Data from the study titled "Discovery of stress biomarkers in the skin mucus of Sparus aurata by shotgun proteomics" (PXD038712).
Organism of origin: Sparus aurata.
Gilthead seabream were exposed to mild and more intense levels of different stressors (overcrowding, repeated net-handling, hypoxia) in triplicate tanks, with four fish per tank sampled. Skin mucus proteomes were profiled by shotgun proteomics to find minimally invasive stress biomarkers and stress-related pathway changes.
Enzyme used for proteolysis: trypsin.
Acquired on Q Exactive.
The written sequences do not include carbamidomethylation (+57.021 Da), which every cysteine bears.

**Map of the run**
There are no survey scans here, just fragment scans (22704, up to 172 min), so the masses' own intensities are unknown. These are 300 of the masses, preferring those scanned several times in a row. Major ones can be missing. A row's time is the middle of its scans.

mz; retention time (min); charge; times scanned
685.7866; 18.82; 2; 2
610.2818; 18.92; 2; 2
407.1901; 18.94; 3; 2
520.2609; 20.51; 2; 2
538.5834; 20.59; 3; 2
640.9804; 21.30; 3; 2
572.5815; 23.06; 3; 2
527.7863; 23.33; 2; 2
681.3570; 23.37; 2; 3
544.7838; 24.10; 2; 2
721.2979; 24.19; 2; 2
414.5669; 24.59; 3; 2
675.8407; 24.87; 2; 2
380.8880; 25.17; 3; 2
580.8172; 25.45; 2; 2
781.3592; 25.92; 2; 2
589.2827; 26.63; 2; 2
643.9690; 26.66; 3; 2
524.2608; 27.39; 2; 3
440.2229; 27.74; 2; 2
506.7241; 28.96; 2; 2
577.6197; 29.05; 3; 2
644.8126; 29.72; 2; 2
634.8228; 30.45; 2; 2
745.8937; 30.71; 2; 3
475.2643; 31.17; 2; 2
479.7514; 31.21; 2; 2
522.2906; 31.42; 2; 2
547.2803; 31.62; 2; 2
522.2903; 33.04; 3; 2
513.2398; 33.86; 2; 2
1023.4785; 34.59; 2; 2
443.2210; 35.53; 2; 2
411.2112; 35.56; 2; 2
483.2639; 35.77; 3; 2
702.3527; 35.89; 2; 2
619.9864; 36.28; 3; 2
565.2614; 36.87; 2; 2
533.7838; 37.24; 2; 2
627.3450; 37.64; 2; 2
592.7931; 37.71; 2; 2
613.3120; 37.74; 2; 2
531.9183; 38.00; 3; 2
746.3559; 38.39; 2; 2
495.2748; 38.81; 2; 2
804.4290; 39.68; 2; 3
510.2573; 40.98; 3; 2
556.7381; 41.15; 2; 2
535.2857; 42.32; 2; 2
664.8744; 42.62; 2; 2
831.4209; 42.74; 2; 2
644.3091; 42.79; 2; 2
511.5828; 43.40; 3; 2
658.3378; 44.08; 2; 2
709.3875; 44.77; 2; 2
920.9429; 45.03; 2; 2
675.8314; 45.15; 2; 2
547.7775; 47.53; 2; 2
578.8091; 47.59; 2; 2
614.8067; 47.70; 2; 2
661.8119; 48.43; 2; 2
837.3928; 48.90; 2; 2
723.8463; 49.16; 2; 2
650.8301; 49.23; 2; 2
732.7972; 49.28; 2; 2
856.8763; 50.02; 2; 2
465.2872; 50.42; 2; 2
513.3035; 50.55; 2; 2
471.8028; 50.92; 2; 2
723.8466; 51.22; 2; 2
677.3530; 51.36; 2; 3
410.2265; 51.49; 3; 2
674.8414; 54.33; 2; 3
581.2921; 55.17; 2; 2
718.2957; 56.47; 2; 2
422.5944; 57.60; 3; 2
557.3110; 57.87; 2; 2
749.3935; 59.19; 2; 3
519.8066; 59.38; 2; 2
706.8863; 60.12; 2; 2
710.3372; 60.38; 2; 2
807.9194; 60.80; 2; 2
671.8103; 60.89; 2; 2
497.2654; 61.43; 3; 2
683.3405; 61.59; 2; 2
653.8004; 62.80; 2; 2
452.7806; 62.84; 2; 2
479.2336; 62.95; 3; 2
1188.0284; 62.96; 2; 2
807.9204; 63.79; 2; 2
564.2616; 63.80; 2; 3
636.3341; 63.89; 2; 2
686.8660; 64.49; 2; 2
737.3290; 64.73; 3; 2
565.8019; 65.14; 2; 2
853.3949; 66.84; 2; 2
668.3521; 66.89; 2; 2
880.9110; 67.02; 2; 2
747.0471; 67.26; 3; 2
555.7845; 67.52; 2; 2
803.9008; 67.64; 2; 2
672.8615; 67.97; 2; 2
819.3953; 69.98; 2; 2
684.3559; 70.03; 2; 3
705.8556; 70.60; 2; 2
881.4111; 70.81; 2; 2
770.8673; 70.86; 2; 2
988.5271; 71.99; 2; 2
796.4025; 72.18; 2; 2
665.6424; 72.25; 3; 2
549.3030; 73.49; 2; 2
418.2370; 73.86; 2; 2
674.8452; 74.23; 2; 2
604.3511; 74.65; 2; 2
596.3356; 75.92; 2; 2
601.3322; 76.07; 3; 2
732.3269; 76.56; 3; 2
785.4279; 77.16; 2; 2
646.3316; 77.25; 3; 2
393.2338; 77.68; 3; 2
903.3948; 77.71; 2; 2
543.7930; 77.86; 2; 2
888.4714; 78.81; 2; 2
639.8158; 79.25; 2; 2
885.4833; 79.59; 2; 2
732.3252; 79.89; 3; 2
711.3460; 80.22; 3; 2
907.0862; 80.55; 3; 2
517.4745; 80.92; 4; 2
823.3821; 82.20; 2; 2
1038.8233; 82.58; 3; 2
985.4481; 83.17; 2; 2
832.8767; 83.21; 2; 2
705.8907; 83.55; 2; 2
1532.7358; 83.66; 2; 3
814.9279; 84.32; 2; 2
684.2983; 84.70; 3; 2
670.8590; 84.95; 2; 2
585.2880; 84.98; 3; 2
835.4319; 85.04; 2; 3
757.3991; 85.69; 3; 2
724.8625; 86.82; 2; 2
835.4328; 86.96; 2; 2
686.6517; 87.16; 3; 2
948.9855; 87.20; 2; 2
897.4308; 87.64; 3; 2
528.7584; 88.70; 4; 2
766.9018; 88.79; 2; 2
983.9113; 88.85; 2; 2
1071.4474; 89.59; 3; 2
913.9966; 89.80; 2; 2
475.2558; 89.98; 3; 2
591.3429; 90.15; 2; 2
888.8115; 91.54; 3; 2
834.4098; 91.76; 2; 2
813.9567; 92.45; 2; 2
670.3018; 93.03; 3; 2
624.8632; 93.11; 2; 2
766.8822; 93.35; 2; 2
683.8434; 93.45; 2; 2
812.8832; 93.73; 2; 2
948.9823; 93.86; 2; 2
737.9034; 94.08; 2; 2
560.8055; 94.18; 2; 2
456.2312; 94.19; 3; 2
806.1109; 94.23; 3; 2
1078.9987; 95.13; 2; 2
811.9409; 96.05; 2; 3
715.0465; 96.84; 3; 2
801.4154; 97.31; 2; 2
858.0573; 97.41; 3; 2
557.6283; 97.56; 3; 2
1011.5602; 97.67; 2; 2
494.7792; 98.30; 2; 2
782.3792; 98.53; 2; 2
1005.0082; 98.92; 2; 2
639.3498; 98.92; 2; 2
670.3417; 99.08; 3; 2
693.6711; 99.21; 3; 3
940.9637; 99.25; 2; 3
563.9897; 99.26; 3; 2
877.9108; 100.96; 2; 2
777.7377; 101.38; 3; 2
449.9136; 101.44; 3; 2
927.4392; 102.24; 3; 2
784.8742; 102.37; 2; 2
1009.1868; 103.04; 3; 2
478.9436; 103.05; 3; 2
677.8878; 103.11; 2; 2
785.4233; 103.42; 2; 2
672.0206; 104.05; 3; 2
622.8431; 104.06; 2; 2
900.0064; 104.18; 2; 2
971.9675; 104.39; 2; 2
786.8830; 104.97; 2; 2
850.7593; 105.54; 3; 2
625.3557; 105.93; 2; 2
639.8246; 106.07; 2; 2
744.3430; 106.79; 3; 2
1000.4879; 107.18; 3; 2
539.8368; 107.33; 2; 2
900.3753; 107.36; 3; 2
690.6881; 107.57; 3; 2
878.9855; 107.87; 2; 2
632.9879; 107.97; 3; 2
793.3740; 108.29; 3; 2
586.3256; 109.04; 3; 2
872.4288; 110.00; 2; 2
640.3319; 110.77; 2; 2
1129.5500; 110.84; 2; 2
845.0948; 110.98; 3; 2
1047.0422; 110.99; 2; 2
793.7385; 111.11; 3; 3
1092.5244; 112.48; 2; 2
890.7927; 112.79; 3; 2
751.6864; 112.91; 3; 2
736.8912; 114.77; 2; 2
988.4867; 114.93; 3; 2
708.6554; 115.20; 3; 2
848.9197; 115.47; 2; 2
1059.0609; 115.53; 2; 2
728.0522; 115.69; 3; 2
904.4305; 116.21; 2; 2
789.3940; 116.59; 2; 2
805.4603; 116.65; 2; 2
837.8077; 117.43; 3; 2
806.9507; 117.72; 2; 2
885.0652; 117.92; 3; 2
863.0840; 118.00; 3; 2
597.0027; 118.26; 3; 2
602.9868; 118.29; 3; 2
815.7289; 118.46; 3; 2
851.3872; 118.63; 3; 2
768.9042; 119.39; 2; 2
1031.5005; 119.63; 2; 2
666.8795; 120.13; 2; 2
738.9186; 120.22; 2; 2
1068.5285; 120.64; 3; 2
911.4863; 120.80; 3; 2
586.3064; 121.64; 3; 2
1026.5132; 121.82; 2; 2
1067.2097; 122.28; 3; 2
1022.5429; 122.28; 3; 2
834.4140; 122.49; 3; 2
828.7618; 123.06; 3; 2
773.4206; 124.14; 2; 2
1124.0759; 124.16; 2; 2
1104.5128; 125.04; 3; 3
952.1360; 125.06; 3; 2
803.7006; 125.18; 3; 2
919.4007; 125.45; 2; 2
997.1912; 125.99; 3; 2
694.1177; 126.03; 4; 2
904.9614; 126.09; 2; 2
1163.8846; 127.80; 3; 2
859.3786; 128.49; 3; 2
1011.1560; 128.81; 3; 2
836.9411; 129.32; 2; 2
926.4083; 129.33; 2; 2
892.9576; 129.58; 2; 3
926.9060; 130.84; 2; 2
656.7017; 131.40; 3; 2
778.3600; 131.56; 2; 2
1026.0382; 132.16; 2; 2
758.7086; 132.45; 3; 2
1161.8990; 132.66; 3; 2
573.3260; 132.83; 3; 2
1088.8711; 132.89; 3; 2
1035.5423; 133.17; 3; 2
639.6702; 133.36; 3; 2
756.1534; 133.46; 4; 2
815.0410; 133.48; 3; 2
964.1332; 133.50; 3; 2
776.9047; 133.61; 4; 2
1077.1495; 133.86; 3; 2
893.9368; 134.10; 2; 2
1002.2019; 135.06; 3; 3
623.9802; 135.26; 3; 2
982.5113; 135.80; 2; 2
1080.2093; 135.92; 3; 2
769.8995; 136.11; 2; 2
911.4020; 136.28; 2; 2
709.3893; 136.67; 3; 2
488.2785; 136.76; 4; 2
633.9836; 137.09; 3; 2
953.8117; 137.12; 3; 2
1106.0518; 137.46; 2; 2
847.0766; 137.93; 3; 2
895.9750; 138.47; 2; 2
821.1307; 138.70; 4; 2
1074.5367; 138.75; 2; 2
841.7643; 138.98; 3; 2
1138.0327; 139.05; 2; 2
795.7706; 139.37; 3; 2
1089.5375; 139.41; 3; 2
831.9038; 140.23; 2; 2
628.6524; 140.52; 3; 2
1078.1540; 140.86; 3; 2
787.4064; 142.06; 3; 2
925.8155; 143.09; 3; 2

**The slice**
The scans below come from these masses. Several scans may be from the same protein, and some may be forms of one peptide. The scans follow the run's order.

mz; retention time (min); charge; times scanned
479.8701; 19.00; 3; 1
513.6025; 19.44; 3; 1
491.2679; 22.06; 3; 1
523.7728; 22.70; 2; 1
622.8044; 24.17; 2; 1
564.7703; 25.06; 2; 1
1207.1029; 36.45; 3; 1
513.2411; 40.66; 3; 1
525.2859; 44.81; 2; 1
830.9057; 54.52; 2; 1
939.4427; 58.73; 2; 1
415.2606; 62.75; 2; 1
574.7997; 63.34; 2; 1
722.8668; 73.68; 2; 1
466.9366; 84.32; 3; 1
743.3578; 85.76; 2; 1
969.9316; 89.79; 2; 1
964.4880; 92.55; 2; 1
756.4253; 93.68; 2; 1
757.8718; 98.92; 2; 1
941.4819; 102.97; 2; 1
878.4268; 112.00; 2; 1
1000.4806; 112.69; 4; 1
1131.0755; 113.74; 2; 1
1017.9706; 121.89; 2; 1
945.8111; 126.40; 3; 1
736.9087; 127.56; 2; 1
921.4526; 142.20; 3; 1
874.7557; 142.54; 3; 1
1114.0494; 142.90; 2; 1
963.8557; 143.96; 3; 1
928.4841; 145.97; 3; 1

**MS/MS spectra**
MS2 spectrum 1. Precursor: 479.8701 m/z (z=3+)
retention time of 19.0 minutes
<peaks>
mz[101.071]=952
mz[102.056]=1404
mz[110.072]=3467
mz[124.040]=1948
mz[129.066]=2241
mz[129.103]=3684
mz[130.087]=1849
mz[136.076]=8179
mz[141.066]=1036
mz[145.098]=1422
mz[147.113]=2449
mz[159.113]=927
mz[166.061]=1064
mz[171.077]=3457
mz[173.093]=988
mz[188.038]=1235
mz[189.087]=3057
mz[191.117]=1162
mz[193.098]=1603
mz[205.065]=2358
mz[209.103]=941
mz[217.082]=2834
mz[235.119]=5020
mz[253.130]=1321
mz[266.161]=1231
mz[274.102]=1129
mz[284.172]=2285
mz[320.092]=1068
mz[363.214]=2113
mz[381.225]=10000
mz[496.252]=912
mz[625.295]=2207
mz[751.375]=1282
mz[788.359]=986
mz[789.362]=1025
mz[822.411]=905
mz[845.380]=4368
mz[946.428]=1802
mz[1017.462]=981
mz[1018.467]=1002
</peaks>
Match: TDGM(+15.99)ATGYEDPHK (very high)
Source protein: Heterogeneous nuclear ribonucleoprotein L (HNRNPL, A0A671URG9)
Peak annotations:
| m/z | ion |
|---|---|
| 381.225 | y(3) |
| 136.076 | immonium Y |
| 235.119 | PH internal |
| 845.380 | y(7) |
| 129.103 | y(1)-H2O |
| 110.072 | immonium H |
| 189.087 | a(2) |
| 217.082 | b(2) |
| 147.113 | y(1) |
| 205.065 | GM(+15.99) internal |
| 284.172 | y(2) |
| 625.295 | y(5) |
| 363.214 | y(3)-H2O |
| 130.087 | y(1)-NH3 |
| 946.428 | y(8) |
| 145.098 | AT-CO internal |
| 102.056 | immonium E |
| 266.161 | y(2)-H2O |
| 191.117 | y(3)(2+) |
| 274.102 | b(3) |
| 320.092 | DGM(+15.99) internal |
| 1018.467 | y(9) isotope |
| 173.093 | AT internal |
| 788.359 | y(6) |
| 1017.462 | y(9) |
| 496.252 | y(4) |

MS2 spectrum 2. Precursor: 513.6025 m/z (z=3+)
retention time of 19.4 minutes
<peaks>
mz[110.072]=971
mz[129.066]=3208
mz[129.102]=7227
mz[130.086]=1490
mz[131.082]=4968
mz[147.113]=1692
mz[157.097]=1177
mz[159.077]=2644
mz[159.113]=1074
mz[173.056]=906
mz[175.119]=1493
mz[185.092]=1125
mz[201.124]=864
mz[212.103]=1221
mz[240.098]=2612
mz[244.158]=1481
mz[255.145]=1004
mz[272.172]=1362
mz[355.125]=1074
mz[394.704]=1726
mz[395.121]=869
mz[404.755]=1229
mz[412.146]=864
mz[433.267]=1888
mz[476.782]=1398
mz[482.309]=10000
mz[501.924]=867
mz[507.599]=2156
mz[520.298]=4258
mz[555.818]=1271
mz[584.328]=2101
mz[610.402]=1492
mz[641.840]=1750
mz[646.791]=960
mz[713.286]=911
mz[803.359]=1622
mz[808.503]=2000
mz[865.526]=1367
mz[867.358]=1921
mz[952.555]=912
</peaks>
Match: QQDGASSGPTKPLPR (very high)
Source protein: Sarcosine dehydrogenase, mitochondrial (SARDH, A0A671X3W7)
Peak annotations:
| m/z | ion |
|---|---|
| 482.309 | y(4) |
| 131.082 | AS-CO internal |
| 520.298 | y(10)(2+) |
| 129.066 | GA internal |
| 159.077 | AS internal |
| 240.098 | b(2)-NH3 |
| 507.599 | precursor-H2O(3+) |
| 584.328 | y(12)(2+) |
| 808.503 | y(7) |
| 433.267 | y(8)(2+) |
| 641.840 | y(13)(2+) |
| 175.119 | y(1) |
| 610.402 | y(5) |
| 476.782 | y(9)(2+) |
| 865.526 | y(8) |
| 272.172 | y(2) |
| 555.818 | y(11)(2+) |
| 404.755 | y(7)(2+) |
| 355.125 | b(3)-NH3 |
| 255.145 | y(2)-NH3 |
| 952.555 | y(9) |
| 713.286 | b(8)-H2O |
| 173.056 | DG internal |
| 412.146 | b(4)-NH3 |

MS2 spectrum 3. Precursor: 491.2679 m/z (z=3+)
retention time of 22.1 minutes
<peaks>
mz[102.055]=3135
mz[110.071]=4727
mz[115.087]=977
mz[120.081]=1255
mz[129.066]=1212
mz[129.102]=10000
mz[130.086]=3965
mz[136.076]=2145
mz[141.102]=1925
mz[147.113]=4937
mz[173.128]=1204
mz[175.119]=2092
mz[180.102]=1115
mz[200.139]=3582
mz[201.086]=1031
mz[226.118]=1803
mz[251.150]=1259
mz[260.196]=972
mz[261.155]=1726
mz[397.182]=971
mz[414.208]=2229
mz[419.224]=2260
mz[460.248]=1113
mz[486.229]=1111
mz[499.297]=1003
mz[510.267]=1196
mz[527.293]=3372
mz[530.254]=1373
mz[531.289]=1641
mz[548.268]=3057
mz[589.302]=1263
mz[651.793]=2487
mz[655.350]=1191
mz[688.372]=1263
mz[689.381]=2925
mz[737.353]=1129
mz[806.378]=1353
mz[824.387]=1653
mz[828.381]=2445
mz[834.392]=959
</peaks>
Match: QREIQQTQEALK (very high)
Source protein: Septin-type G domain-containing protein (LOC115592721, A0A671VMV8)
Peak annotations:
| m/z | ion |
|---|---|
| 129.102 | y(1)-H2O |
| 147.113 | y(1) |
| 130.086 | y(1)-NH3 |
| 527.293 | b(4) |
| 102.055 | immonium E |
| 689.381 | y(6) |
| 414.208 | b(3) |
| 510.267 | b(4)-NH3 |
| 655.350 | b(5) |
| 486.229 | QQTQ internal |
| 499.297 | a(4) |
| 260.196 | y(2) |
| 397.182 | b(3)-NH3 |

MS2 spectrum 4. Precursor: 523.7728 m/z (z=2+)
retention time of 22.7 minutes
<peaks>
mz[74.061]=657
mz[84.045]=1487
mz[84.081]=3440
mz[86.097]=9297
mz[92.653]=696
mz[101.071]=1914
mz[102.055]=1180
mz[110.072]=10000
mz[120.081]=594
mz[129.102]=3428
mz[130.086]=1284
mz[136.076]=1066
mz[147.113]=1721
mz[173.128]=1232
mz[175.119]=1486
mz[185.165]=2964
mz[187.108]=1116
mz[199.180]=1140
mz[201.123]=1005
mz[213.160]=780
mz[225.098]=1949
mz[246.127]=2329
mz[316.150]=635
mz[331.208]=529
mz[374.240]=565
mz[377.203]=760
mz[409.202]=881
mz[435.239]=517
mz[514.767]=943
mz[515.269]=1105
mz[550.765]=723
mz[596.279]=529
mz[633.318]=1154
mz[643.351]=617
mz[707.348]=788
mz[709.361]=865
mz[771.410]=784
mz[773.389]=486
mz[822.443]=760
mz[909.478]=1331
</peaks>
Match: HSIINSGYR (very high)
Source protein: Sarcosine dehydrogenase, mitochondrial (SARDH, A0A671X3W7)
Peak annotations:
| m/z | ion |
|---|---|
| 110.072 | immonium H |
| 86.097 | immonium L/I |
| 225.098 | b(2) |
| 175.119 | y(1) |
| 909.478 | y(8) |
| 173.128 | SI-CO internal |
| 515.269 | precursor-H2O(2+) isotope |
| 136.076 | immonium Y |
| 201.123 | SI internal |
| 514.767 | precursor-H2O(2+) |
| 709.361 | b(7) |
| 822.443 | y(7) |
| 596.279 | y(5) |

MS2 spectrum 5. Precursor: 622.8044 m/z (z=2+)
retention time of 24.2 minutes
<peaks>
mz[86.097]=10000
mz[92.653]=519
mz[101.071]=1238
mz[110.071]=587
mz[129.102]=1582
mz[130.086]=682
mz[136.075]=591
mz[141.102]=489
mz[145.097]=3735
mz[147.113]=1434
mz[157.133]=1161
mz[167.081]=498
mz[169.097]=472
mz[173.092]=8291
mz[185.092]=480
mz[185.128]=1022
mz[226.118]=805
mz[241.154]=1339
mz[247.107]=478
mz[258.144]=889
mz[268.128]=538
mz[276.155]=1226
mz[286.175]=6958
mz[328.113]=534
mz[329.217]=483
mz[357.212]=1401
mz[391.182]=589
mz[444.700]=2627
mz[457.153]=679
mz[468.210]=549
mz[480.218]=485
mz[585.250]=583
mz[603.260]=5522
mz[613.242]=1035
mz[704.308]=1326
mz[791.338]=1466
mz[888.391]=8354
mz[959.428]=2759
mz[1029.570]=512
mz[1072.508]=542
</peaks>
Match: TAIAPSTPDDEK (very high)
Source protein: Scinderin like b (scinlb, A0A671XSP4)
Peak annotations:
| m/z | ion |
|---|---|
| 86.097 | immonium L/I |
| 888.391 | y(8) |
| 173.092 | b(2) |
| 286.175 | b(3) |
| 603.260 | y(5) |
| 145.097 | a(2) |
| 959.428 | y(9) |
| 444.700 | y(8)(2+) |
| 129.102 | y(1)-H2O |
| 791.338 | y(7) |
| 147.113 | y(1) |
| 357.212 | b(4) |
| 704.308 | y(6) |
| 276.155 | y(2) |
| 157.133 | AI-CO internal |
| 613.242 | PSTPDD internal |
| 185.128 | AI internal |
| 258.144 | y(2)-H2O |
| 130.086 | y(1)-NH3 |
| 457.153 | PDDE internal |
| 391.182 | y(3) |
| 585.250 | y(5)-H2O |
| 1072.508 | y(10) |
| 328.113 | PDD internal |
| 167.081 | PS-H2O internal |
| 141.102 | AP-CO internal |
| 480.218 | y(9)(2+) |
| 329.217 | a(4) |
| 185.092 | PS internal |
| 169.097 | AP internal |

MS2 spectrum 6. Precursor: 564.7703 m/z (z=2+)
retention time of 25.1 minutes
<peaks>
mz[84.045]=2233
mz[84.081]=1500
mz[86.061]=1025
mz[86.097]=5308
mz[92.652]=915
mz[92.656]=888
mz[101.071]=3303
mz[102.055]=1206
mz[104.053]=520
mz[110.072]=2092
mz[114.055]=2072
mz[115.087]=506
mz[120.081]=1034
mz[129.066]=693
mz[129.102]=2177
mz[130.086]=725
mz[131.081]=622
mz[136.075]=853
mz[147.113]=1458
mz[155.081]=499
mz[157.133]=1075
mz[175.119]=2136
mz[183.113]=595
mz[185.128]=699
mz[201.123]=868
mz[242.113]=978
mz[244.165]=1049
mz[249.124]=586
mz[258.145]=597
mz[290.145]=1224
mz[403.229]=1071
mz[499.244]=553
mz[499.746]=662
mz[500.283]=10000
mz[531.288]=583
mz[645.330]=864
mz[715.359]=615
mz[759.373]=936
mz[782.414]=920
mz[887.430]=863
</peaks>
Match: (+42.01)-AQQNNQLDR (high)
Source protein: Tripartite motif-containing protein 16-like (A0A671Z4R3)
Peak annotations:
| m/z | ion |
|---|---|
| 86.097 | immonium L/I |
| 101.071 | immonium Q |
| 84.045 | immonium Q-NH3 |
| 175.119 | y(1) |
| 114.055 | b(1) |
| 290.145 | y(2) |
| 403.229 | y(3) |
| 86.061 | a(1) |
| 242.113 | b(2) |
| 759.373 | y(6) |
| 645.330 | y(5) |
| 887.430 | y(7) |
| 499.746 | y(8)-H2O(2+) isotope |
| 531.288 | y(4) |
| 499.244 | y(8)-H2O(2+) |

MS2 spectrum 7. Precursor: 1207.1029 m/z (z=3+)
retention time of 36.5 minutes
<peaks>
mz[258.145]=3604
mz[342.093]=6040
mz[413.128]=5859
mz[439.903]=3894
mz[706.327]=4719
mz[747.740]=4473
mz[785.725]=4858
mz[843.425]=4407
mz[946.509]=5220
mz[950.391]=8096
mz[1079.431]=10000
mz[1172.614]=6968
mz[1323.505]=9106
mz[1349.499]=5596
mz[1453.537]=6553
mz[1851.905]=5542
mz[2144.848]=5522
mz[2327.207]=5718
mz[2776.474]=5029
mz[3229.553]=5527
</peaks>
Match: no confident match

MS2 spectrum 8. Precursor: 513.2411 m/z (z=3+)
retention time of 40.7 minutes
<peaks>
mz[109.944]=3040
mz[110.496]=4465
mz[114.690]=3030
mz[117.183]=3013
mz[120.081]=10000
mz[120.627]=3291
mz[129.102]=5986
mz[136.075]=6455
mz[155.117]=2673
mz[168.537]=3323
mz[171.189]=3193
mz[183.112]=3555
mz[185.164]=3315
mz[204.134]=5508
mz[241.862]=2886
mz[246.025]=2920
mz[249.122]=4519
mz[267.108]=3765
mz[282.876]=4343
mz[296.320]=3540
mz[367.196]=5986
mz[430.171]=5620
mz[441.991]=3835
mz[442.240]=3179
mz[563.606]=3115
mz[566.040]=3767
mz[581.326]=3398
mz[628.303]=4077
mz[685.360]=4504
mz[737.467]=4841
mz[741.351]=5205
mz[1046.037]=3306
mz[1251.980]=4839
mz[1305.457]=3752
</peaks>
Match: EHYPNGVCTIYGK (very high)
Source protein: F-actin-capping protein subunit alpha (CAPZA2, A0A671V8Q1)
Peak annotations:
| m/z | ion |
|---|---|
| 136.075 | immonium Y |
| 129.102 | y(1)-H2O |
| 367.196 | y(3) |
| 430.171 | b(3) |
| 204.134 | y(2) |
| 741.351 | y(6) |
| 267.108 | b(2) |
| 581.326 | y(5) |

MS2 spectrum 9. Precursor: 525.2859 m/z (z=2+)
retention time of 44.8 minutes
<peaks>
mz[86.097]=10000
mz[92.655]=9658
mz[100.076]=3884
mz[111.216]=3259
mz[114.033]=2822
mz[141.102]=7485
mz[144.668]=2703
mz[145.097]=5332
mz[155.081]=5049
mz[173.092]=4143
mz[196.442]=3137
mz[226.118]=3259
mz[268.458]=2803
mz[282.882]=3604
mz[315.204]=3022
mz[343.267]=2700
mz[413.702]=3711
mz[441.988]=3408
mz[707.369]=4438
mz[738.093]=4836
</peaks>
Match: ATAVLNGEFK (low)
Source protein: Thioredoxin-dependent peroxide reductase, mitochondrial (PRDX3, A0A671XM95), if the peptide is right
Peak annotations:
| m/z | ion |
|---|---|
| 86.097 | immonium L/I |
| 145.097 | a(2) |
| 155.081 | b(2)-H2O |
| 707.369 | y(6) |
| 173.092 | b(2) |
| 226.118 | b(3)-H2O |

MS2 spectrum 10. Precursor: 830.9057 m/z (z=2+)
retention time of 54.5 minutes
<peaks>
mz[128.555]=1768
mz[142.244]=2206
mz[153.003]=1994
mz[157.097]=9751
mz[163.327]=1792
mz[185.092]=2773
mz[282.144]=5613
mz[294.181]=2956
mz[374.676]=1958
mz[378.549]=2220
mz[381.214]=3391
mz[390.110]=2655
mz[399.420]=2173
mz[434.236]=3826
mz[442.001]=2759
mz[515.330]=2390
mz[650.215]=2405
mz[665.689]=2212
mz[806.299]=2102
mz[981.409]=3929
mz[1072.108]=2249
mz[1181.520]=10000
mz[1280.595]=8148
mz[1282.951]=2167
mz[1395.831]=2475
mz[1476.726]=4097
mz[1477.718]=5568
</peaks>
Match: SPPVVSLETSDDGTTR (high)
Source protein: Catenin delta 1 (CTNND1, A0A671YXH2)
Peak annotations:
| m/z | ion |
|---|---|
| 1181.520 | y(11) |
| 157.097 | a(2) |
| 1280.595 | y(12) |
| 282.144 | b(3) |
| 1477.718 | y(14) isotope |
| 1476.726 | y(14) |
| 981.409 | y(9) |
| 434.236 | y(4) |
| 381.214 | b(4) |
| 294.181 | PPV internal |
| 185.092 | b(2) |

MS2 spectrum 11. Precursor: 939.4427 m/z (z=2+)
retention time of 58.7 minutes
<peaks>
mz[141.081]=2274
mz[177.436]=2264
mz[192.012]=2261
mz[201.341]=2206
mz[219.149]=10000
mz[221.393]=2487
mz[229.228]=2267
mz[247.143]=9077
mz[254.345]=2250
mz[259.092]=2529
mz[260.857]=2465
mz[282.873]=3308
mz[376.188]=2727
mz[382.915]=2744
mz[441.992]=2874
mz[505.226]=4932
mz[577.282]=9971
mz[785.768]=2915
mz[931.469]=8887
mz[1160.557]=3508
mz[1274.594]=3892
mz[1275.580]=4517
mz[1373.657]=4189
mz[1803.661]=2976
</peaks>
Match: FVEEVDNNPSAVSEVDK (high)
Source protein: Multiple inositol polyphosphate phosphatase 1 (LOC115596477, A0A671WVJ6)
Peak annotations:
| m/z | ion |
|---|---|
| 219.149 | a(2) |
| 577.282 | y(5) |
| 247.143 | b(2) |
| 931.469 | y(9) |
| 505.226 | b(4) |
| 1373.657 | y(13) |
| 1274.594 | y(12) |
| 376.188 | b(3) |
| 259.092 | EE internal |

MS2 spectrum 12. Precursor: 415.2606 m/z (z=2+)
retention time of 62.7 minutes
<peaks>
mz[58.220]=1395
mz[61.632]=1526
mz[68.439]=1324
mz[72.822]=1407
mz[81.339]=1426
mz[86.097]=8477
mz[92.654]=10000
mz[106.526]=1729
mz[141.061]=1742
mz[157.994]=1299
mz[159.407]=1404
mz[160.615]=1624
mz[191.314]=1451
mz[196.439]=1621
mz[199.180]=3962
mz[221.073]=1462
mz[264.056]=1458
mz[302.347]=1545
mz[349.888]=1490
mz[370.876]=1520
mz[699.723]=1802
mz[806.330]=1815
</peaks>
Match: IIRILDS (very low) / LLRLIDS (very low) / LLRLLDS (very low) / ILRLLDS (very low)
The I/L forms fit the peaks equally well.
Source protein: Membrane metalloendopeptidase like 1 (MMEL1, A0A671W440), if the peptide is right
Peak annotations for the first candidate:
| m/z | ion |
|---|---|
| 86.097 | immonium L/I |
| 199.180 | a(2) |
| 221.073 | y(2) |

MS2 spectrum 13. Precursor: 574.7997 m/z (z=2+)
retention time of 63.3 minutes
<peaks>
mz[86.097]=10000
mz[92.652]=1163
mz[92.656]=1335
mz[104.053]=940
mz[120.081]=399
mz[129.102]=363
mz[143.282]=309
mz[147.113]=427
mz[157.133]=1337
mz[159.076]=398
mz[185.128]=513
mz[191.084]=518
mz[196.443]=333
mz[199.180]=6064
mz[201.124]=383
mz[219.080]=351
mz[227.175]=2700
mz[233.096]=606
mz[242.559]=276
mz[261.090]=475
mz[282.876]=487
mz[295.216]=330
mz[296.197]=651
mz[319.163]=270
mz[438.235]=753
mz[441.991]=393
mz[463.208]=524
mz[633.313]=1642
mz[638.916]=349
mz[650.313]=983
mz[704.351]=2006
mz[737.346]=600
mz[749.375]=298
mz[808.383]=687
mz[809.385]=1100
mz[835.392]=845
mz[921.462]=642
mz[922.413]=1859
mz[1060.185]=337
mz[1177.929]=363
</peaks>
Match: LLSMAGIQCR (very high)
Source protein: Deoxycytidylate deaminase (DCTD, A0A671VX20)
Peak annotations:
| m/z | ion |
|---|---|
| 86.097 | immonium L/I |
| 199.180 | a(2) |
| 227.175 | b(2) |
| 704.351 | y(6) |
| 633.313 | y(5) |
| 104.053 | immonium M |
| 835.392 | y(7) |
| 296.197 | b(3)-H2O |
| 463.208 | y(3) |
| 191.084 | SM-CO internal |
| 201.124 | LS internal |
| 219.080 | SM internal |
Apparently also in the isolation window: LLLASPDAGYK (2+), giving y(1) 147.113, y(4) 438.235, y(6) 650.313, y(7) 737.346, y(8) 808.383, y(9) 921.462

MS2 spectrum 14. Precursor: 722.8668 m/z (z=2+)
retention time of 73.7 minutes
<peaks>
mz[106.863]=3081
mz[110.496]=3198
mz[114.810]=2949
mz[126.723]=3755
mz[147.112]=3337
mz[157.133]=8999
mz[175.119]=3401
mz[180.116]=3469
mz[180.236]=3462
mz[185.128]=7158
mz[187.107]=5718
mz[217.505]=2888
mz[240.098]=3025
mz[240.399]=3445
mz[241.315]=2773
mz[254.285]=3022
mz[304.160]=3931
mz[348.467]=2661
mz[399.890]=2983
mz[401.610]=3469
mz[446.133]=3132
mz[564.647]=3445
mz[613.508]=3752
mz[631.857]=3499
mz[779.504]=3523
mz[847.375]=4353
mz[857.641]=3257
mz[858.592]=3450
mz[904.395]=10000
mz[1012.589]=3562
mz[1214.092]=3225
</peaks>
Match: AILGSVGIEADDER (high)
Source protein: Large ribosomal subunit protein P2 (RPLP2, A0A671YV01)
Peak annotations:
| m/z | ion |
|---|---|
| 904.395 | y(8) |
| 157.133 | a(2) |
| 185.128 | b(2) |
| 847.375 | y(7) |
| 304.160 | y(2) |
| 175.119 | y(1) |

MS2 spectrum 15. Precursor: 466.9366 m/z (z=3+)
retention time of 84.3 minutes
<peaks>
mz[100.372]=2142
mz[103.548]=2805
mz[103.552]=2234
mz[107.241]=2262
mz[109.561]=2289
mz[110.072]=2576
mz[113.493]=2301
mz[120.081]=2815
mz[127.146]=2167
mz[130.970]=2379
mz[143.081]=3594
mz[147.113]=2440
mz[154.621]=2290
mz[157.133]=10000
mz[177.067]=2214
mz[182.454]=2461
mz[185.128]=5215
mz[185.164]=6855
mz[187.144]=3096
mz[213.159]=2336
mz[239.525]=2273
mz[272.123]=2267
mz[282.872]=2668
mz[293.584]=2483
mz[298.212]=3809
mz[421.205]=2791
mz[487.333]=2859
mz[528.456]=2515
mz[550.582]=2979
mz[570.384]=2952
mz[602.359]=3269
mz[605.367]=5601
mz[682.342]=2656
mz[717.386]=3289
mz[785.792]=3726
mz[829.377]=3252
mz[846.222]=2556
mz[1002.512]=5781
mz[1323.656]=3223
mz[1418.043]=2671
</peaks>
Match: AILVGDLDDALRK (very high)
Source protein: Epoxide hydrolase 2, cytoplasmic (LOC115577027, A0A671Z0Y3)
Peak annotations:
| m/z | ion |
|---|---|
| 157.133 | a(2) |
| 1002.512 | y(9) |
| 185.128 | b(2) |
| 298.212 | b(3) |
| 717.386 | y(6) |
| 602.359 | y(5) |
| 487.333 | y(4) |
| 147.113 | y(1) |
| 272.123 | VGD internal |

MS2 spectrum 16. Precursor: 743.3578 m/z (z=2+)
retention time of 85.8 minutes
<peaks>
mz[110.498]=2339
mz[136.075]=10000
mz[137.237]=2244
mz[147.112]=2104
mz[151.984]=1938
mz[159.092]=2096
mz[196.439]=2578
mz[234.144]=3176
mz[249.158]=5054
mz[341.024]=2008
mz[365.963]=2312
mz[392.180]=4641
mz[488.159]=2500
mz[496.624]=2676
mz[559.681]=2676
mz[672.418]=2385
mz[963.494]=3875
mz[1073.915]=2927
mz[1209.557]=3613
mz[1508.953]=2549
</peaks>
Match: YLDMSVSDEVISK (high)
Source protein: Sulfotransferase (SULT1C4, A0A671YMK0)
Peak annotations:
| m/z | ion |
|---|---|
| 136.075 | immonium Y |
| 249.158 | a(2) |
| 392.180 | b(3) |
| 963.494 | y(9) |
| 1209.557 | y(11) |
| 234.144 | y(2) |
| 147.112 | y(1) |

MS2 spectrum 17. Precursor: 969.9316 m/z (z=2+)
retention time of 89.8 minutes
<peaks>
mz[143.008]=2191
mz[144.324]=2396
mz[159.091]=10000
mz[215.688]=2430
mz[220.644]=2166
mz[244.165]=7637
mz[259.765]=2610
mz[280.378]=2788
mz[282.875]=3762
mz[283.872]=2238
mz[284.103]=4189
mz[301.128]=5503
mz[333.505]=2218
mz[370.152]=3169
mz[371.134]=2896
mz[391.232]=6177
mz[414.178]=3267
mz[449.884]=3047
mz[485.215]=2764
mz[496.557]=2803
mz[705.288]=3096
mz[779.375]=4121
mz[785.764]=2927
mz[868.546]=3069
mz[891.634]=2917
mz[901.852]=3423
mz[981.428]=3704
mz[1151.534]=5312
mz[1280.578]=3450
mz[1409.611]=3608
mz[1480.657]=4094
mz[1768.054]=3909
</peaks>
Match: WNSAAEEGLSDCEVFPK (very high)
Source protein: Heat shock protein 4a (HSPA4, A0A671TS23)
Peak annotations:
| m/z | ion |
|---|---|
| 159.091 | immonium W |
| 244.165 | y(2) |
| 391.232 | y(3) |
| 301.128 | b(2) |
| 1151.534 | y(10) |
| 284.103 | b(2)-NH3 |
| 779.375 | y(6) |
| 1480.657 | y(13) |
| 981.428 | y(8) |
| 1409.611 | y(12) |
| 1280.578 | y(11) |
| 370.152 | b(3)-H2O |
| 371.134 | b(3)-NH3 |

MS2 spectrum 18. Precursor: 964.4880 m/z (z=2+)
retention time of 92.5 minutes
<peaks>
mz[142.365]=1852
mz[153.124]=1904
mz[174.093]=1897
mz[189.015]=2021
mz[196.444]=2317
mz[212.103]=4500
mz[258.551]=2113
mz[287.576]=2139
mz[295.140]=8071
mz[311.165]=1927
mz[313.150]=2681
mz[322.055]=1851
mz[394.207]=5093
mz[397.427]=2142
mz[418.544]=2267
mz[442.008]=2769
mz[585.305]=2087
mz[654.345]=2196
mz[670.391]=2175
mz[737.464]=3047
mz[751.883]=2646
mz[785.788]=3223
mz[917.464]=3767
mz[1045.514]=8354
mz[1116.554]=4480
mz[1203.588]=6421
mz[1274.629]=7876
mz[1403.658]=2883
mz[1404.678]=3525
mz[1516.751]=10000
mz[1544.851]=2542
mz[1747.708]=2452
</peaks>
Match: NPTVLEASAGAVQNLCAGR (very high)
Source protein: Catenin delta 1 (CTNND1, A0A671YXH2)
Peak annotations:
| m/z | ion |
|---|---|
| 1516.751 | y(15) |
| 1045.514 | y(10) |
| 295.140 | b(3)-H2O |
| 1274.629 | y(13) |
| 1203.588 | y(12) |
| 394.207 | b(4)-H2O |
| 212.103 | b(2) |
| 1116.554 | y(11) |
| 917.464 | y(8) |
| 1403.658 | y(14) |
| 313.150 | b(3) |
| 654.345 | b(6) |

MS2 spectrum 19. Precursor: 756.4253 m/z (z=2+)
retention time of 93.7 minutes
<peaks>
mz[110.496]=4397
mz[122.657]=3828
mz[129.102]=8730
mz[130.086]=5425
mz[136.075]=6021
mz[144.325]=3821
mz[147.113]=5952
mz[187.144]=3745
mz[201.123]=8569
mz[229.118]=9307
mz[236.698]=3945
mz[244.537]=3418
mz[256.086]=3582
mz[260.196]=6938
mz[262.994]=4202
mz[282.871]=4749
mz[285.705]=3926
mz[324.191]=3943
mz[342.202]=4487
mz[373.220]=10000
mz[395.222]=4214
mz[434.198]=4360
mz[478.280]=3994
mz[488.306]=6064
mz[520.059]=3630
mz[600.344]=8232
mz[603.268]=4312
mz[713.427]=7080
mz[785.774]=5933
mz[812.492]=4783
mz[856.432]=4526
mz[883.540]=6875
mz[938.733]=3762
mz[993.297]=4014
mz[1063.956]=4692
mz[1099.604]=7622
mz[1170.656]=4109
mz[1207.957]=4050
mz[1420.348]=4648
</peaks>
Match: EVLASEAVLNIPTR (very high)
Source protein: CWF19-like protein 1 (CWF19L1, A0A671YAG3)
Peak annotations:
| m/z | ion |
|---|---|
| 373.220 | y(3) |
| 229.118 | b(2) |
| 201.123 | a(2) |
| 600.344 | y(5) |
| 1099.604 | y(10) |
| 713.427 | y(6) |
| 883.540 | y(8) |
| 812.492 | y(7) |
| 342.202 | b(3) |
| 395.222 | b(4)-H2O |
| 1170.656 | y(11) |
| 324.191 | b(3)-H2O |

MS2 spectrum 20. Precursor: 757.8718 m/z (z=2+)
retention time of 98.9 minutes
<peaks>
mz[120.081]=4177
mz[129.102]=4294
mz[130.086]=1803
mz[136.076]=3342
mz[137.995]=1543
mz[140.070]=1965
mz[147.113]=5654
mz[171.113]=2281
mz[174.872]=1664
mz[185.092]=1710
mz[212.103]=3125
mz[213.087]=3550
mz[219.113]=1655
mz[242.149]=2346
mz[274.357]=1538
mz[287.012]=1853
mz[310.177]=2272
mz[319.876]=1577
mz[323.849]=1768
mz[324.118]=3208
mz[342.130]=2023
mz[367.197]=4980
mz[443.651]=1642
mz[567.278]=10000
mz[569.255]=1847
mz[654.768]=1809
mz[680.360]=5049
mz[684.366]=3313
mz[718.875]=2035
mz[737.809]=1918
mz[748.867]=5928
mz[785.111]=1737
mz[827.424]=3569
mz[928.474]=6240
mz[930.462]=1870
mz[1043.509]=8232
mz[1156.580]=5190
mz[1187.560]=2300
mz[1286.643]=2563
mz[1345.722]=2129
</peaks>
Match: QTELDTFIAEGYK (very high)
Source protein: BAR/IMD domain-containing adapter protein 2 (BAIAP2, A0A671Z0D5)
Peak annotations:
| m/z | ion |
|---|---|
| 567.278 | y(5) |
| 1043.509 | y(9) |
| 928.474 | y(8) |
| 748.867 | precursor-H2O(2+) |
| 147.113 | y(1) |
| 1156.580 | y(10) |
| 680.360 | y(6) |
| 367.197 | y(3) |
| 129.102 | y(1)-H2O |
| 120.081 | immonium F |
| 827.424 | y(7) |
| 213.087 | b(2)-NH3 |
| 136.076 | immonium Y |
| 212.103 | b(2)-H2O |
| 1187.560 | b(11)-H2O |
| 310.177 | y(2) |
| 342.130 | b(3)-NH3 |
| 930.462 | b(8)-H2O |
| 569.255 | b(5)-H2O |
| 130.086 | y(1)-NH3 |

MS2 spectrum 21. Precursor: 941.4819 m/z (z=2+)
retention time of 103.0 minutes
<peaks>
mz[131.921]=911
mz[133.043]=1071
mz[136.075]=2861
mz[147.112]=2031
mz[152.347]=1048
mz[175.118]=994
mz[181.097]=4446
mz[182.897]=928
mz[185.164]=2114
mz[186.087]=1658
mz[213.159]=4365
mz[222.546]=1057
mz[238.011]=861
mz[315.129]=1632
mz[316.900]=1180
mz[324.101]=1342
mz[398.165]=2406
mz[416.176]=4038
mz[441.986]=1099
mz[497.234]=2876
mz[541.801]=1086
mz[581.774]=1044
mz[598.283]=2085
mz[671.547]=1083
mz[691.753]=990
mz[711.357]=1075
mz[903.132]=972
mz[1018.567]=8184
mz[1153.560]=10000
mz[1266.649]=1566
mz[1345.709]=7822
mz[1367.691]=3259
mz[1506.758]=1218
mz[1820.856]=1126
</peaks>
Match: no reliable match

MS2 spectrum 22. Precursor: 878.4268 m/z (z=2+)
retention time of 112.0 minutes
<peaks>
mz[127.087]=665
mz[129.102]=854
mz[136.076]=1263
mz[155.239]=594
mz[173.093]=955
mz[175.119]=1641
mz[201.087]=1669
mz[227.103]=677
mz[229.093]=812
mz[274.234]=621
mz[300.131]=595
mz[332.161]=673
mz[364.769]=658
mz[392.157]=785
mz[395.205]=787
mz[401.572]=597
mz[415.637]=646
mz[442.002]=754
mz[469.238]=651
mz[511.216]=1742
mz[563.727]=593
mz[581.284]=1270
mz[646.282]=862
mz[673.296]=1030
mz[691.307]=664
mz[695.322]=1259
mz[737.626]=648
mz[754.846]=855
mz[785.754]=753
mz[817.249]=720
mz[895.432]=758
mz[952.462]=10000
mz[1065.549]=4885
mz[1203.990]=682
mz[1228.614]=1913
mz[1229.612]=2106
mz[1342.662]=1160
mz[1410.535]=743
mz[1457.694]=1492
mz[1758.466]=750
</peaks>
Match: EAVNNYIGSLNWGYR (very high)
Source protein: thioredoxin-disulfide reductase (NADPH) (TXNRD3, A0A671V0E3)
Peak annotations:
| m/z | ion |
|---|---|
| 952.462 | y(8) |
| 1065.549 | y(9) |
| 1229.612 | y(10) isotope |
| 1228.614 | y(10) |
| 511.216 | b(5)-NH3 |
| 201.087 | b(2) |
| 175.119 | y(1) |
| 581.284 | y(4) |
| 136.076 | immonium Y |
| 695.322 | y(5) |
| 1342.662 | y(11) |
| 673.296 | b(6)-H2O |
| 173.093 | a(2) |
| 229.093 | NN internal |
| 395.205 | y(3) |
| 392.157 | NNY internal |
| 691.307 | b(6) |

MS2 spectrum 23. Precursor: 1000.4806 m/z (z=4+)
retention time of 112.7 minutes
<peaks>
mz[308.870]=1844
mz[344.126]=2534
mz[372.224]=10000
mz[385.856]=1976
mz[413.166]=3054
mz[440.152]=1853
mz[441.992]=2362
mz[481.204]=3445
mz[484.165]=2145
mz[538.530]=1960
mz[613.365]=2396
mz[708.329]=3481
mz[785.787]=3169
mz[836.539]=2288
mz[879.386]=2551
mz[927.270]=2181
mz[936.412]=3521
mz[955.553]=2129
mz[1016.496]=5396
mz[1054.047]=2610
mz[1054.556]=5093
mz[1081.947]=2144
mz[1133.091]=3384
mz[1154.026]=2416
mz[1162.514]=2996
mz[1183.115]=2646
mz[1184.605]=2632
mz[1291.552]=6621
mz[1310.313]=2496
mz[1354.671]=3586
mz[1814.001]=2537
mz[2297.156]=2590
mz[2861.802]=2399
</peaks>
Match: (+42.01)-ATEHINGNGPEEPMDTSAAVTHSEHFQTLLEAGLPQK (high)
Source protein: a variant or close relative of Synaptotagmin binding, cytoplasmic RNA interacting protein (SYNCRIP, A0A671U0E9)
Peak annotations:
| m/z | ion |
|---|---|
| 372.224 | y(3) |
| 1291.552 | b(12) |
| 1354.671 | y(25)(2+) |
| 936.412 | b(9) |
| 708.329 | b(6) |
| 481.204 | b(4) |
| 413.166 | GPEE internal |
| 1162.514 | b(11) |
| 1183.115 | y(22)(2+) |
| 879.386 | b(8) |
| 344.126 | PMD internal |
| 613.365 | y(6) |

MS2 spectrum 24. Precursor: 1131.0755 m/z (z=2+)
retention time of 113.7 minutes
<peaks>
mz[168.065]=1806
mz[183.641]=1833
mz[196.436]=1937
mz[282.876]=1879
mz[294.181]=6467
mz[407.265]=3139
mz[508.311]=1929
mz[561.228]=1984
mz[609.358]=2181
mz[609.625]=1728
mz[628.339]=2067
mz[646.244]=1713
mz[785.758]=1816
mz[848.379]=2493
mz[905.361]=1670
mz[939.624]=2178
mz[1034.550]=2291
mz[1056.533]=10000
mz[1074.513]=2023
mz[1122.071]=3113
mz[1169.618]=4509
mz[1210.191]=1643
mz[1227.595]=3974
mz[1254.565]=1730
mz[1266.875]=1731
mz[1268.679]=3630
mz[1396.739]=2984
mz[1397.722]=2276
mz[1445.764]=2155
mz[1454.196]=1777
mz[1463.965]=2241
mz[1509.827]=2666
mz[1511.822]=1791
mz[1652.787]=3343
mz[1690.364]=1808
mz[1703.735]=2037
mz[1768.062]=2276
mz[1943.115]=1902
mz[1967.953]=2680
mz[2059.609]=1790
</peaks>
Match: GYSNTTQIQVLPAGAETTLFK plus a sodium ion in place of a proton (+21.982 Da), site not determined (low)
Source protein: Scinderin like b (scinlb, A0A671XSP4), if the peptide is right
Peak annotations:
| m/z | ion |
|---|---|
| 1056.533 | y(10) |
| 294.181 | y(2) |
| 1169.618 | y(11) |
| 1268.679 | y(12) |
| 1652.787 | b(16) |
| 407.265 | y(3) |
| 1122.071 | precursor-H2O(2+) |
| 1396.739 | y(13) |
| 1967.953 | b(19) |
| 1509.827 | y(14) |
| 848.379 | b(8)-NH3 |
| 609.358 | y(5) |
| 1074.513 | b(10)-H2O |
| 508.311 | y(4) |

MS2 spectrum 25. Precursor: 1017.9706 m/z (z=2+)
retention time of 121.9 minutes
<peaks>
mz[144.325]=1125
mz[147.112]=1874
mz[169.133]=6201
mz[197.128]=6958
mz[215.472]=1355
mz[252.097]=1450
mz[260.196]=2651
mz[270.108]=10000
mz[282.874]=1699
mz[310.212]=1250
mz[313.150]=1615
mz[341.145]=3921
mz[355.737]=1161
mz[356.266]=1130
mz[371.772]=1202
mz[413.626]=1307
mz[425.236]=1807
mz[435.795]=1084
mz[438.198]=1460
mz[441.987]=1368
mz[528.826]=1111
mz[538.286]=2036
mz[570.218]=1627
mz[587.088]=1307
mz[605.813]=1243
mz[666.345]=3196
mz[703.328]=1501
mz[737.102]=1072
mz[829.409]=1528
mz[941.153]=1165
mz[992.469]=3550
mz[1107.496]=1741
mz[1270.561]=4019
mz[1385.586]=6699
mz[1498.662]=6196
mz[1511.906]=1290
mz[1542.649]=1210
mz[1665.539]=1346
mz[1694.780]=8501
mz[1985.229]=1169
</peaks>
Match: DGPAPVIDYDYYGAYDLK (very high)
Source protein: Sarcosine dehydrogenase, mitochondrial (SARDH, A0A671X3W7)
Peak annotations:
| m/z | ion |
|---|---|
| 270.108 | b(3) |
| 1694.780 | y(14) |
| 197.128 | PV internal |
| 1385.586 | y(11) |
| 169.133 | PV-CO internal |
| 1498.662 | y(12) |
| 1270.561 | y(10) |
| 341.145 | b(4) |
| 992.469 | y(8) |
| 666.345 | y(6) |
| 260.196 | y(2) |
| 538.286 | y(4) |
| 147.112 | y(1) |
| 425.236 | PVID internal |
| 1107.496 | y(9) |
| 313.150 | a(4) |
| 829.409 | y(7) |
| 703.328 | PVIDYD internal |
| 438.198 | b(5) |
| 252.097 | b(3)-H2O |
| 310.212 | PVI internal |

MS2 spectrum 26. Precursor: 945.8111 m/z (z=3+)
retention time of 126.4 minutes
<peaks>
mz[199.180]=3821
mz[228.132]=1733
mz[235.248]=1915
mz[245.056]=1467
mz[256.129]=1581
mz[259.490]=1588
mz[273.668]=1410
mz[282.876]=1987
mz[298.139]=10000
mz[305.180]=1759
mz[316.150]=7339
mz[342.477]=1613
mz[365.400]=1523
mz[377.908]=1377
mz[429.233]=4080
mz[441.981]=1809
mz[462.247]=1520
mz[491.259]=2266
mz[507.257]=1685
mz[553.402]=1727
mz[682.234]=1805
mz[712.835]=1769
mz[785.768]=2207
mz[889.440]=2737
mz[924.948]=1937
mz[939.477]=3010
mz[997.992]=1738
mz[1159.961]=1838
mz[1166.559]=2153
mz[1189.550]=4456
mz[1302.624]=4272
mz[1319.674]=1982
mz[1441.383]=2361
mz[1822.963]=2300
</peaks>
Match: DSIILTNSDPNLHLLGENPSVDWASK (high)
Source protein: Niban apoptosis regulator 2a (NIBAN2, A0A671YY42)
Peak annotations:
| m/z | ion |
|---|---|
| 298.139 | b(3)-H2O |
| 316.150 | b(3) |
| 1189.550 | y(11) |
| 1302.624 | y(12) |
| 429.233 | b(4) |
| 889.440 | y(8) |
| 491.259 | y(4) |
| 305.180 | y(3) |
| 228.132 | NL internal |
| 462.247 | PNLH internal |

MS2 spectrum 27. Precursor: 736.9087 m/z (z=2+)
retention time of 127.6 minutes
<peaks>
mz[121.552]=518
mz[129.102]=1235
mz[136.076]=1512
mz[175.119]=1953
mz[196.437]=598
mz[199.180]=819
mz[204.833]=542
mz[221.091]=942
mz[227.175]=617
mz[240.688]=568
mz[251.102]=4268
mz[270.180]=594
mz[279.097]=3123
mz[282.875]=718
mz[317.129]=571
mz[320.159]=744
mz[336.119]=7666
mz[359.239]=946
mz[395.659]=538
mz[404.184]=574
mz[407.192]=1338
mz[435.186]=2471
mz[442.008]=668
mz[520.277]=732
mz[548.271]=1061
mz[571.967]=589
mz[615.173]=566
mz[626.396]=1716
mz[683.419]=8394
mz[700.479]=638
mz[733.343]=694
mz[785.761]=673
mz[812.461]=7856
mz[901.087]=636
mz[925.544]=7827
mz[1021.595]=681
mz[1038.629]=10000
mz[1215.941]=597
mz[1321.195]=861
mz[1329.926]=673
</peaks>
Match: DYGVLLEGPGIALR (very high)
Source protein: Thioredoxin-dependent peroxide reductase, mitochondrial (PRDX3, A0A671XM95)
Peak annotations:
| m/z | ion |
|---|---|
| 1038.629 | y(10) |
| 683.419 | y(7) |
| 812.461 | y(8) |
| 925.544 | y(9) |
| 336.119 | b(3) |
| 251.102 | a(2) |
| 279.097 | b(2) |
| 435.186 | b(4) |
| 175.119 | y(1) |
| 626.396 | y(6) |
| 136.076 | immonium Y |
| 407.192 | a(4) |
| 548.271 | b(5) |
| 359.239 | y(3) |
| 221.091 | YG internal |
| 199.180 | LL-CO internal |
| 320.159 | YGV internal |
| 520.277 | a(5) |
| 1021.595 | y(10)-NH3 |
| 227.175 | LL internal |
| 270.180 | GVL internal |

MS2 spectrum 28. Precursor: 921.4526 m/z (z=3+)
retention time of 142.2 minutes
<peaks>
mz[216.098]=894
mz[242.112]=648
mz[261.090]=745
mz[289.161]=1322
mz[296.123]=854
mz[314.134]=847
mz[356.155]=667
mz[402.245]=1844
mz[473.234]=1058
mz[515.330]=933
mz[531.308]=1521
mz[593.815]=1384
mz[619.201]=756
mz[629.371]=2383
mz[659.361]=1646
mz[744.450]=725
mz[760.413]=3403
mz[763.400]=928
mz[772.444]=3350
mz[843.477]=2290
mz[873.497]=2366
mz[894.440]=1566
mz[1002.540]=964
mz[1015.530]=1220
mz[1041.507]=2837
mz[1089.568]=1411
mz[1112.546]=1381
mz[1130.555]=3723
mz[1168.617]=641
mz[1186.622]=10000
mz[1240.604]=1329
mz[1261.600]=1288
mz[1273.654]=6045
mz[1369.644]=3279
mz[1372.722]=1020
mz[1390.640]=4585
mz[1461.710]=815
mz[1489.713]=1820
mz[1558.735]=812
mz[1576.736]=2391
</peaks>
Match: RVFQQLAGDDMEVSPSELMNILNR (high)
Source protein: Calpain small 1a (capns1a, U5YQT2)
Peak annotations:
| m/z | ion |
|---|---|
| 1186.622 | y(10) |
| 1273.654 | y(11) |
| 1390.640 | b(12) |
| 1130.555 | b(10) |
| 760.413 | y(6) |
| 772.444 | b(6) |
| 1576.736 | b(14) |
| 629.371 | y(5) |
| 873.497 | y(7) |
| 843.477 | b(7) |
| 402.245 | y(3) |
| 1489.713 | b(13) |
| 659.361 | b(5) |
| 531.308 | b(4) |
| 1089.568 | y(9) |
| 593.815 | y(10)(2+) |
| 1112.546 | b(10)-H2O |
| 289.161 | y(2) |
| 1261.600 | b(11) |
| 1015.530 | b(9) |
| 1372.722 | y(12) |
| 1002.540 | y(8) |
| 515.330 | y(4) |
| 296.123 | PSE-H2O internal |
| 314.134 | PSE internal |
| 1461.710 | a(13) |
| 1558.735 | b(14)-H2O |
| 261.090 | ME internal |
| 744.450 | a(6) |
| 1168.617 | y(10)-H2O |

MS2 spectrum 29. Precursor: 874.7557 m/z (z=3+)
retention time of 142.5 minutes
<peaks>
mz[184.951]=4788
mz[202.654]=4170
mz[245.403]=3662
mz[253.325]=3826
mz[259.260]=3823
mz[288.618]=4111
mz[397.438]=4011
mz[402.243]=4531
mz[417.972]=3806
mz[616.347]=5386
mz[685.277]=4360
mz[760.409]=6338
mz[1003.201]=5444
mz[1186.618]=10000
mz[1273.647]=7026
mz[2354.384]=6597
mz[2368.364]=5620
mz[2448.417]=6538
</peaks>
Against scan 28, this peptide measures about 140.09 Da lighter. Recurring here: that scan's y(3), y(6), y(10) and y(11).
Match: VFQQLAGDDM(+15.99)EVSPSELMNILNR (low)
Source protein: Calpain small 1a (capns1a, U5YQT2), if the peptide is right
Peak annotations:
| m/z | ion |
|---|---|
| 1186.618 | y(10) |
| 1273.647 | y(11) |
| 760.409 | y(6) |
| 616.347 | b(5) |
| 402.243 | y(3) |

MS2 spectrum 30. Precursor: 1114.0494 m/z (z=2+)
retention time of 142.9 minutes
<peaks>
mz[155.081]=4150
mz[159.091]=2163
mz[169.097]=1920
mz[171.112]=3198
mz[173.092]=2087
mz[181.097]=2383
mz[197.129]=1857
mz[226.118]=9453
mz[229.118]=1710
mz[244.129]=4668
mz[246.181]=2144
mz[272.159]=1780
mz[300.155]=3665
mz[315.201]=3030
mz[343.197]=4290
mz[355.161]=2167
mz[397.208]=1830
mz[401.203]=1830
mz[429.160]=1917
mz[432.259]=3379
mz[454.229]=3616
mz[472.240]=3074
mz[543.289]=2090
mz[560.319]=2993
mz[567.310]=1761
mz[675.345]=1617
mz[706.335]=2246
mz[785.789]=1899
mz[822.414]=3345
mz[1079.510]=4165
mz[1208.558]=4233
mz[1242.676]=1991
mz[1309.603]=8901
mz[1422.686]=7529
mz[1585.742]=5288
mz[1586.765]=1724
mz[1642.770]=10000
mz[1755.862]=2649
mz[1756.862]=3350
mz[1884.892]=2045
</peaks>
Match: ATAVELGYLTEEQFDQWVK (very high)
Source protein: Fumarate hydratase, mitochondrial (FH, A0A671VNF3)
Peak annotations:
| m/z | ion |
|---|---|
| 1642.770 | y(13) |
| 226.118 | b(3)-H2O |
| 1309.603 | y(10) |
| 1422.686 | y(11) |
| 1585.742 | y(12) |
| 244.129 | b(3) |
| 343.197 | b(4) |
| 1208.558 | y(9) |
| 1079.510 | y(8) |
| 155.081 | b(2)-H2O |
| 300.155 | AVE internal |
| 454.229 | b(5)-H2O |
| 432.259 | y(3) |
| 1756.862 | y(14) isotope |
| 822.414 | y(6) |
| 171.112 | AV internal |
| 472.240 | b(5) |
| 315.201 | a(4) |
| 560.319 | y(4) |
| 1755.862 | y(14) |
| 159.091 | immonium W |
| 246.181 | y(2) |
| 543.289 | y(4)-NH3 |
| 173.092 | b(2) |
| 1884.892 | y(15) |
| 401.203 | TAVE internal |
| 272.159 | TAV internal |
| 567.310 | b(6)-H2O |
| 229.118 | VE internal |
| 675.345 | y(5) |

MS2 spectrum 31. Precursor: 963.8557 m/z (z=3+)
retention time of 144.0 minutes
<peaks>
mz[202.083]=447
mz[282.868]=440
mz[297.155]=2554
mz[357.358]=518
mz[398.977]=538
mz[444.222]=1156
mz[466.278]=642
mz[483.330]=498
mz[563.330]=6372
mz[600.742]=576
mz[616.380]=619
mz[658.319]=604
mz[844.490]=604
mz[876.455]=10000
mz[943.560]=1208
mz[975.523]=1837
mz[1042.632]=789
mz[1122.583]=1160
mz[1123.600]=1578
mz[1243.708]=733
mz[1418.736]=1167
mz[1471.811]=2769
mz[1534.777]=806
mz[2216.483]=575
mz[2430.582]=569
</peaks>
Match: KFIGGIIDVVSNIDPAQFVPSEPPPPR (high)
Source protein: Calpain small 1a (capns1a, U5YQT2)
Peak annotations:
| m/z | ion |
|---|---|
| 876.455 | y(8) |
| 563.330 | y(5) |
| 1471.811 | b(14) |
| 297.155 | PAQ internal |
| 975.523 | y(9) |
| 943.560 | b(9) |
| 1418.736 | y(13) |
| 1122.583 | y(10) |
| 444.222 | PAQF internal |
| 1042.632 | b(10) |
| 1243.708 | b(12) |
| 466.278 | y(4) |
| 616.380 | b(6) |
| 844.490 | b(8) |
| 202.083 | SN internal |

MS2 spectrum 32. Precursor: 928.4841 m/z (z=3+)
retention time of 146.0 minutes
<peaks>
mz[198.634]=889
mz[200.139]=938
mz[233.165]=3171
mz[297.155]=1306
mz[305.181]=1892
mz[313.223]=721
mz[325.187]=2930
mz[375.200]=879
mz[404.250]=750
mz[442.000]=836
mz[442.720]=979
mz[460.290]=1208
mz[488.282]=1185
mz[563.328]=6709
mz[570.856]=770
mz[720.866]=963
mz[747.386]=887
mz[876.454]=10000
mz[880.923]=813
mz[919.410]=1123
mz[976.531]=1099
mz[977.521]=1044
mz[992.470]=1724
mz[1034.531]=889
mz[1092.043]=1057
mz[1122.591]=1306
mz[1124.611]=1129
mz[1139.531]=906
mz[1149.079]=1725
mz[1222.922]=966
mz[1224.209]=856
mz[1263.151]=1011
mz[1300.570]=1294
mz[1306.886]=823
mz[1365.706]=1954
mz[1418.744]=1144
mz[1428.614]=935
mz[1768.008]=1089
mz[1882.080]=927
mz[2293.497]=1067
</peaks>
Match: FIGGIIDVVSNIDPAQFVPSEPPPPR with a sodium ion in place of a proton (+21.982 Da); the site is not settled (low)
Source protein: Calpain small 1a (capns1a, U5YQT2), if the peptide is right
Peak annotations:
| m/z | ion |
|---|---|
| 876.454 | y(8) |
| 563.328 | y(5) |
| 233.165 | a(2) |
| 1365.706 | b(13) |
| 297.155 | PAQ internal |
| 1122.591 | y(10) |
| 460.290 | a(5) |
| 488.282 | b(5) |
| 1418.744 | y(13) |
| 1092.043 | y(20)(2+) |
| 1034.531 | y(19)(2+) |
| 375.200 | b(4) |

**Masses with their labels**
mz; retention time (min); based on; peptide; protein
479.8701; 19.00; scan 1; TDGM(+15.99)ATGYEDPHK; HNRNPL
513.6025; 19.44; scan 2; QQDGASSGPTKPLPR; SARDH
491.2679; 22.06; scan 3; QREIQQTQEALK; Septin-type G domain-containing protein (A0A671VMV8)
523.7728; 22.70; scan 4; HSIINSGYR; SARDH
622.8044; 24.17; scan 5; TAIAPSTPDDEK; scinlb
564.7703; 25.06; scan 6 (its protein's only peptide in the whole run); (+42.01)-AQQNNQLDR; Tripartite motif-containing protein 16-like (A0A671Z4R3) (rests on one peptide)
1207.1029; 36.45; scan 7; no label; -
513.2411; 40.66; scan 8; EHYPNGVCTIYGK; CAPZA2
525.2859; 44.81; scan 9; ATAVLNGEFK (uncertain); PRDX3, if the peptide is right
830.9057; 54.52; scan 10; SPPVVSLETSDDGTTR; CTNND1
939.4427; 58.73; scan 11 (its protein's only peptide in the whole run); FVEEVDNNPSAVSEVDK; Multiple inositol polyphosphate phosphatase 1 (A0A671WVJ6) (rests on one peptide)
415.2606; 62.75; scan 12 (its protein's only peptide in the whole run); IIRILDS (only a guess); MMEL1, if the peptide is right (rests on one peptide)
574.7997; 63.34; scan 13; LLSMAGIQCR; DCTD
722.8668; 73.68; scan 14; AILGSVGIEADDER; RPLP2
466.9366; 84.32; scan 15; AILVGDLDDALRK; Epoxide hydrolase 2, cytoplasmic (A0A671Z0Y3)
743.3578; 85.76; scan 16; YLDMSVSDEVISK; SULT1C4
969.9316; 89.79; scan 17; WNSAAEEGLSDCEVFPK; HSPA4
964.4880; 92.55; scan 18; NPTVLEASAGAVQNLCAGR; CTNND1
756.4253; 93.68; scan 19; EVLASEAVLNIPTR; CWF19L1
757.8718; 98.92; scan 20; QTELDTFIAEGYK; BAIAP2
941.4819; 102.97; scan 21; no label; -
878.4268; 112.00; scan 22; EAVNNYIGSLNWGYR; TXNRD3
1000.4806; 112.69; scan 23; (+42.01)-ATEHINGNGPEEPMDTSAAVTHSEHFQTLLEAGLPQK; a variant or close relative of SYNCRIP
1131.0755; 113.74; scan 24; GYSNTTQIQVLPAGAETTLFK with a sodium ion in place of a proton (+21.982 Da); the site is not settled (only a guess); scinlb, if the peptide is right
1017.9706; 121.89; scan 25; DGPAPVIDYDYYGAYDLK; SARDH
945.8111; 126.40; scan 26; DSIILTNSDPNLHLLGENPSVDWASK; NIBAN2
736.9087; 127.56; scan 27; DYGVLLEGPGIALR; PRDX3
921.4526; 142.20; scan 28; RVFQQLAGDDMEVSPSELMNILNR; capns1a
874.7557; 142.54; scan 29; VFQQLAGDDM(+15.99)EVSPSELMNILNR (uncertain); capns1a, if the peptide is right
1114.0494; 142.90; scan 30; ATAVELGYLTEEQFDQWVK; Fumarate hydratase, mitochondrial (A0A671VNF3)
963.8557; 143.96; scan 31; KFIGGIIDVVSNIDPAQFVPSEPPPPR; capns1a
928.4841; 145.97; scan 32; FIGGIIDVVSNIDPAQFVPSEPPPPR plus a sodium ion in place of a proton (+21.982 Da), site not determined (only a guess); capns1a, if the peptide is right

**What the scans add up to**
- Scans 2, 4 and 25: 3 peptides of Sarcosine dehydrogenase, mitochondrial (SARDH, A0A671X3W7). These scans cover residues 53-67, 516-533 and 760-768 of its 921 residues.
- Scans 10 and 18: 2 peptides of Catenin delta 1 (CTNND1, A0A671YXH2). These scans cover residues 94-109 and 653-671 of its 917 residues.
- Scans 28 and 31: 2 peptides of Calpain small 1a (capns1a, U5YQT2). These scans cover residues 6-32 and 51-74 of its 216 residues. Scans 29 and 32 may belong here too.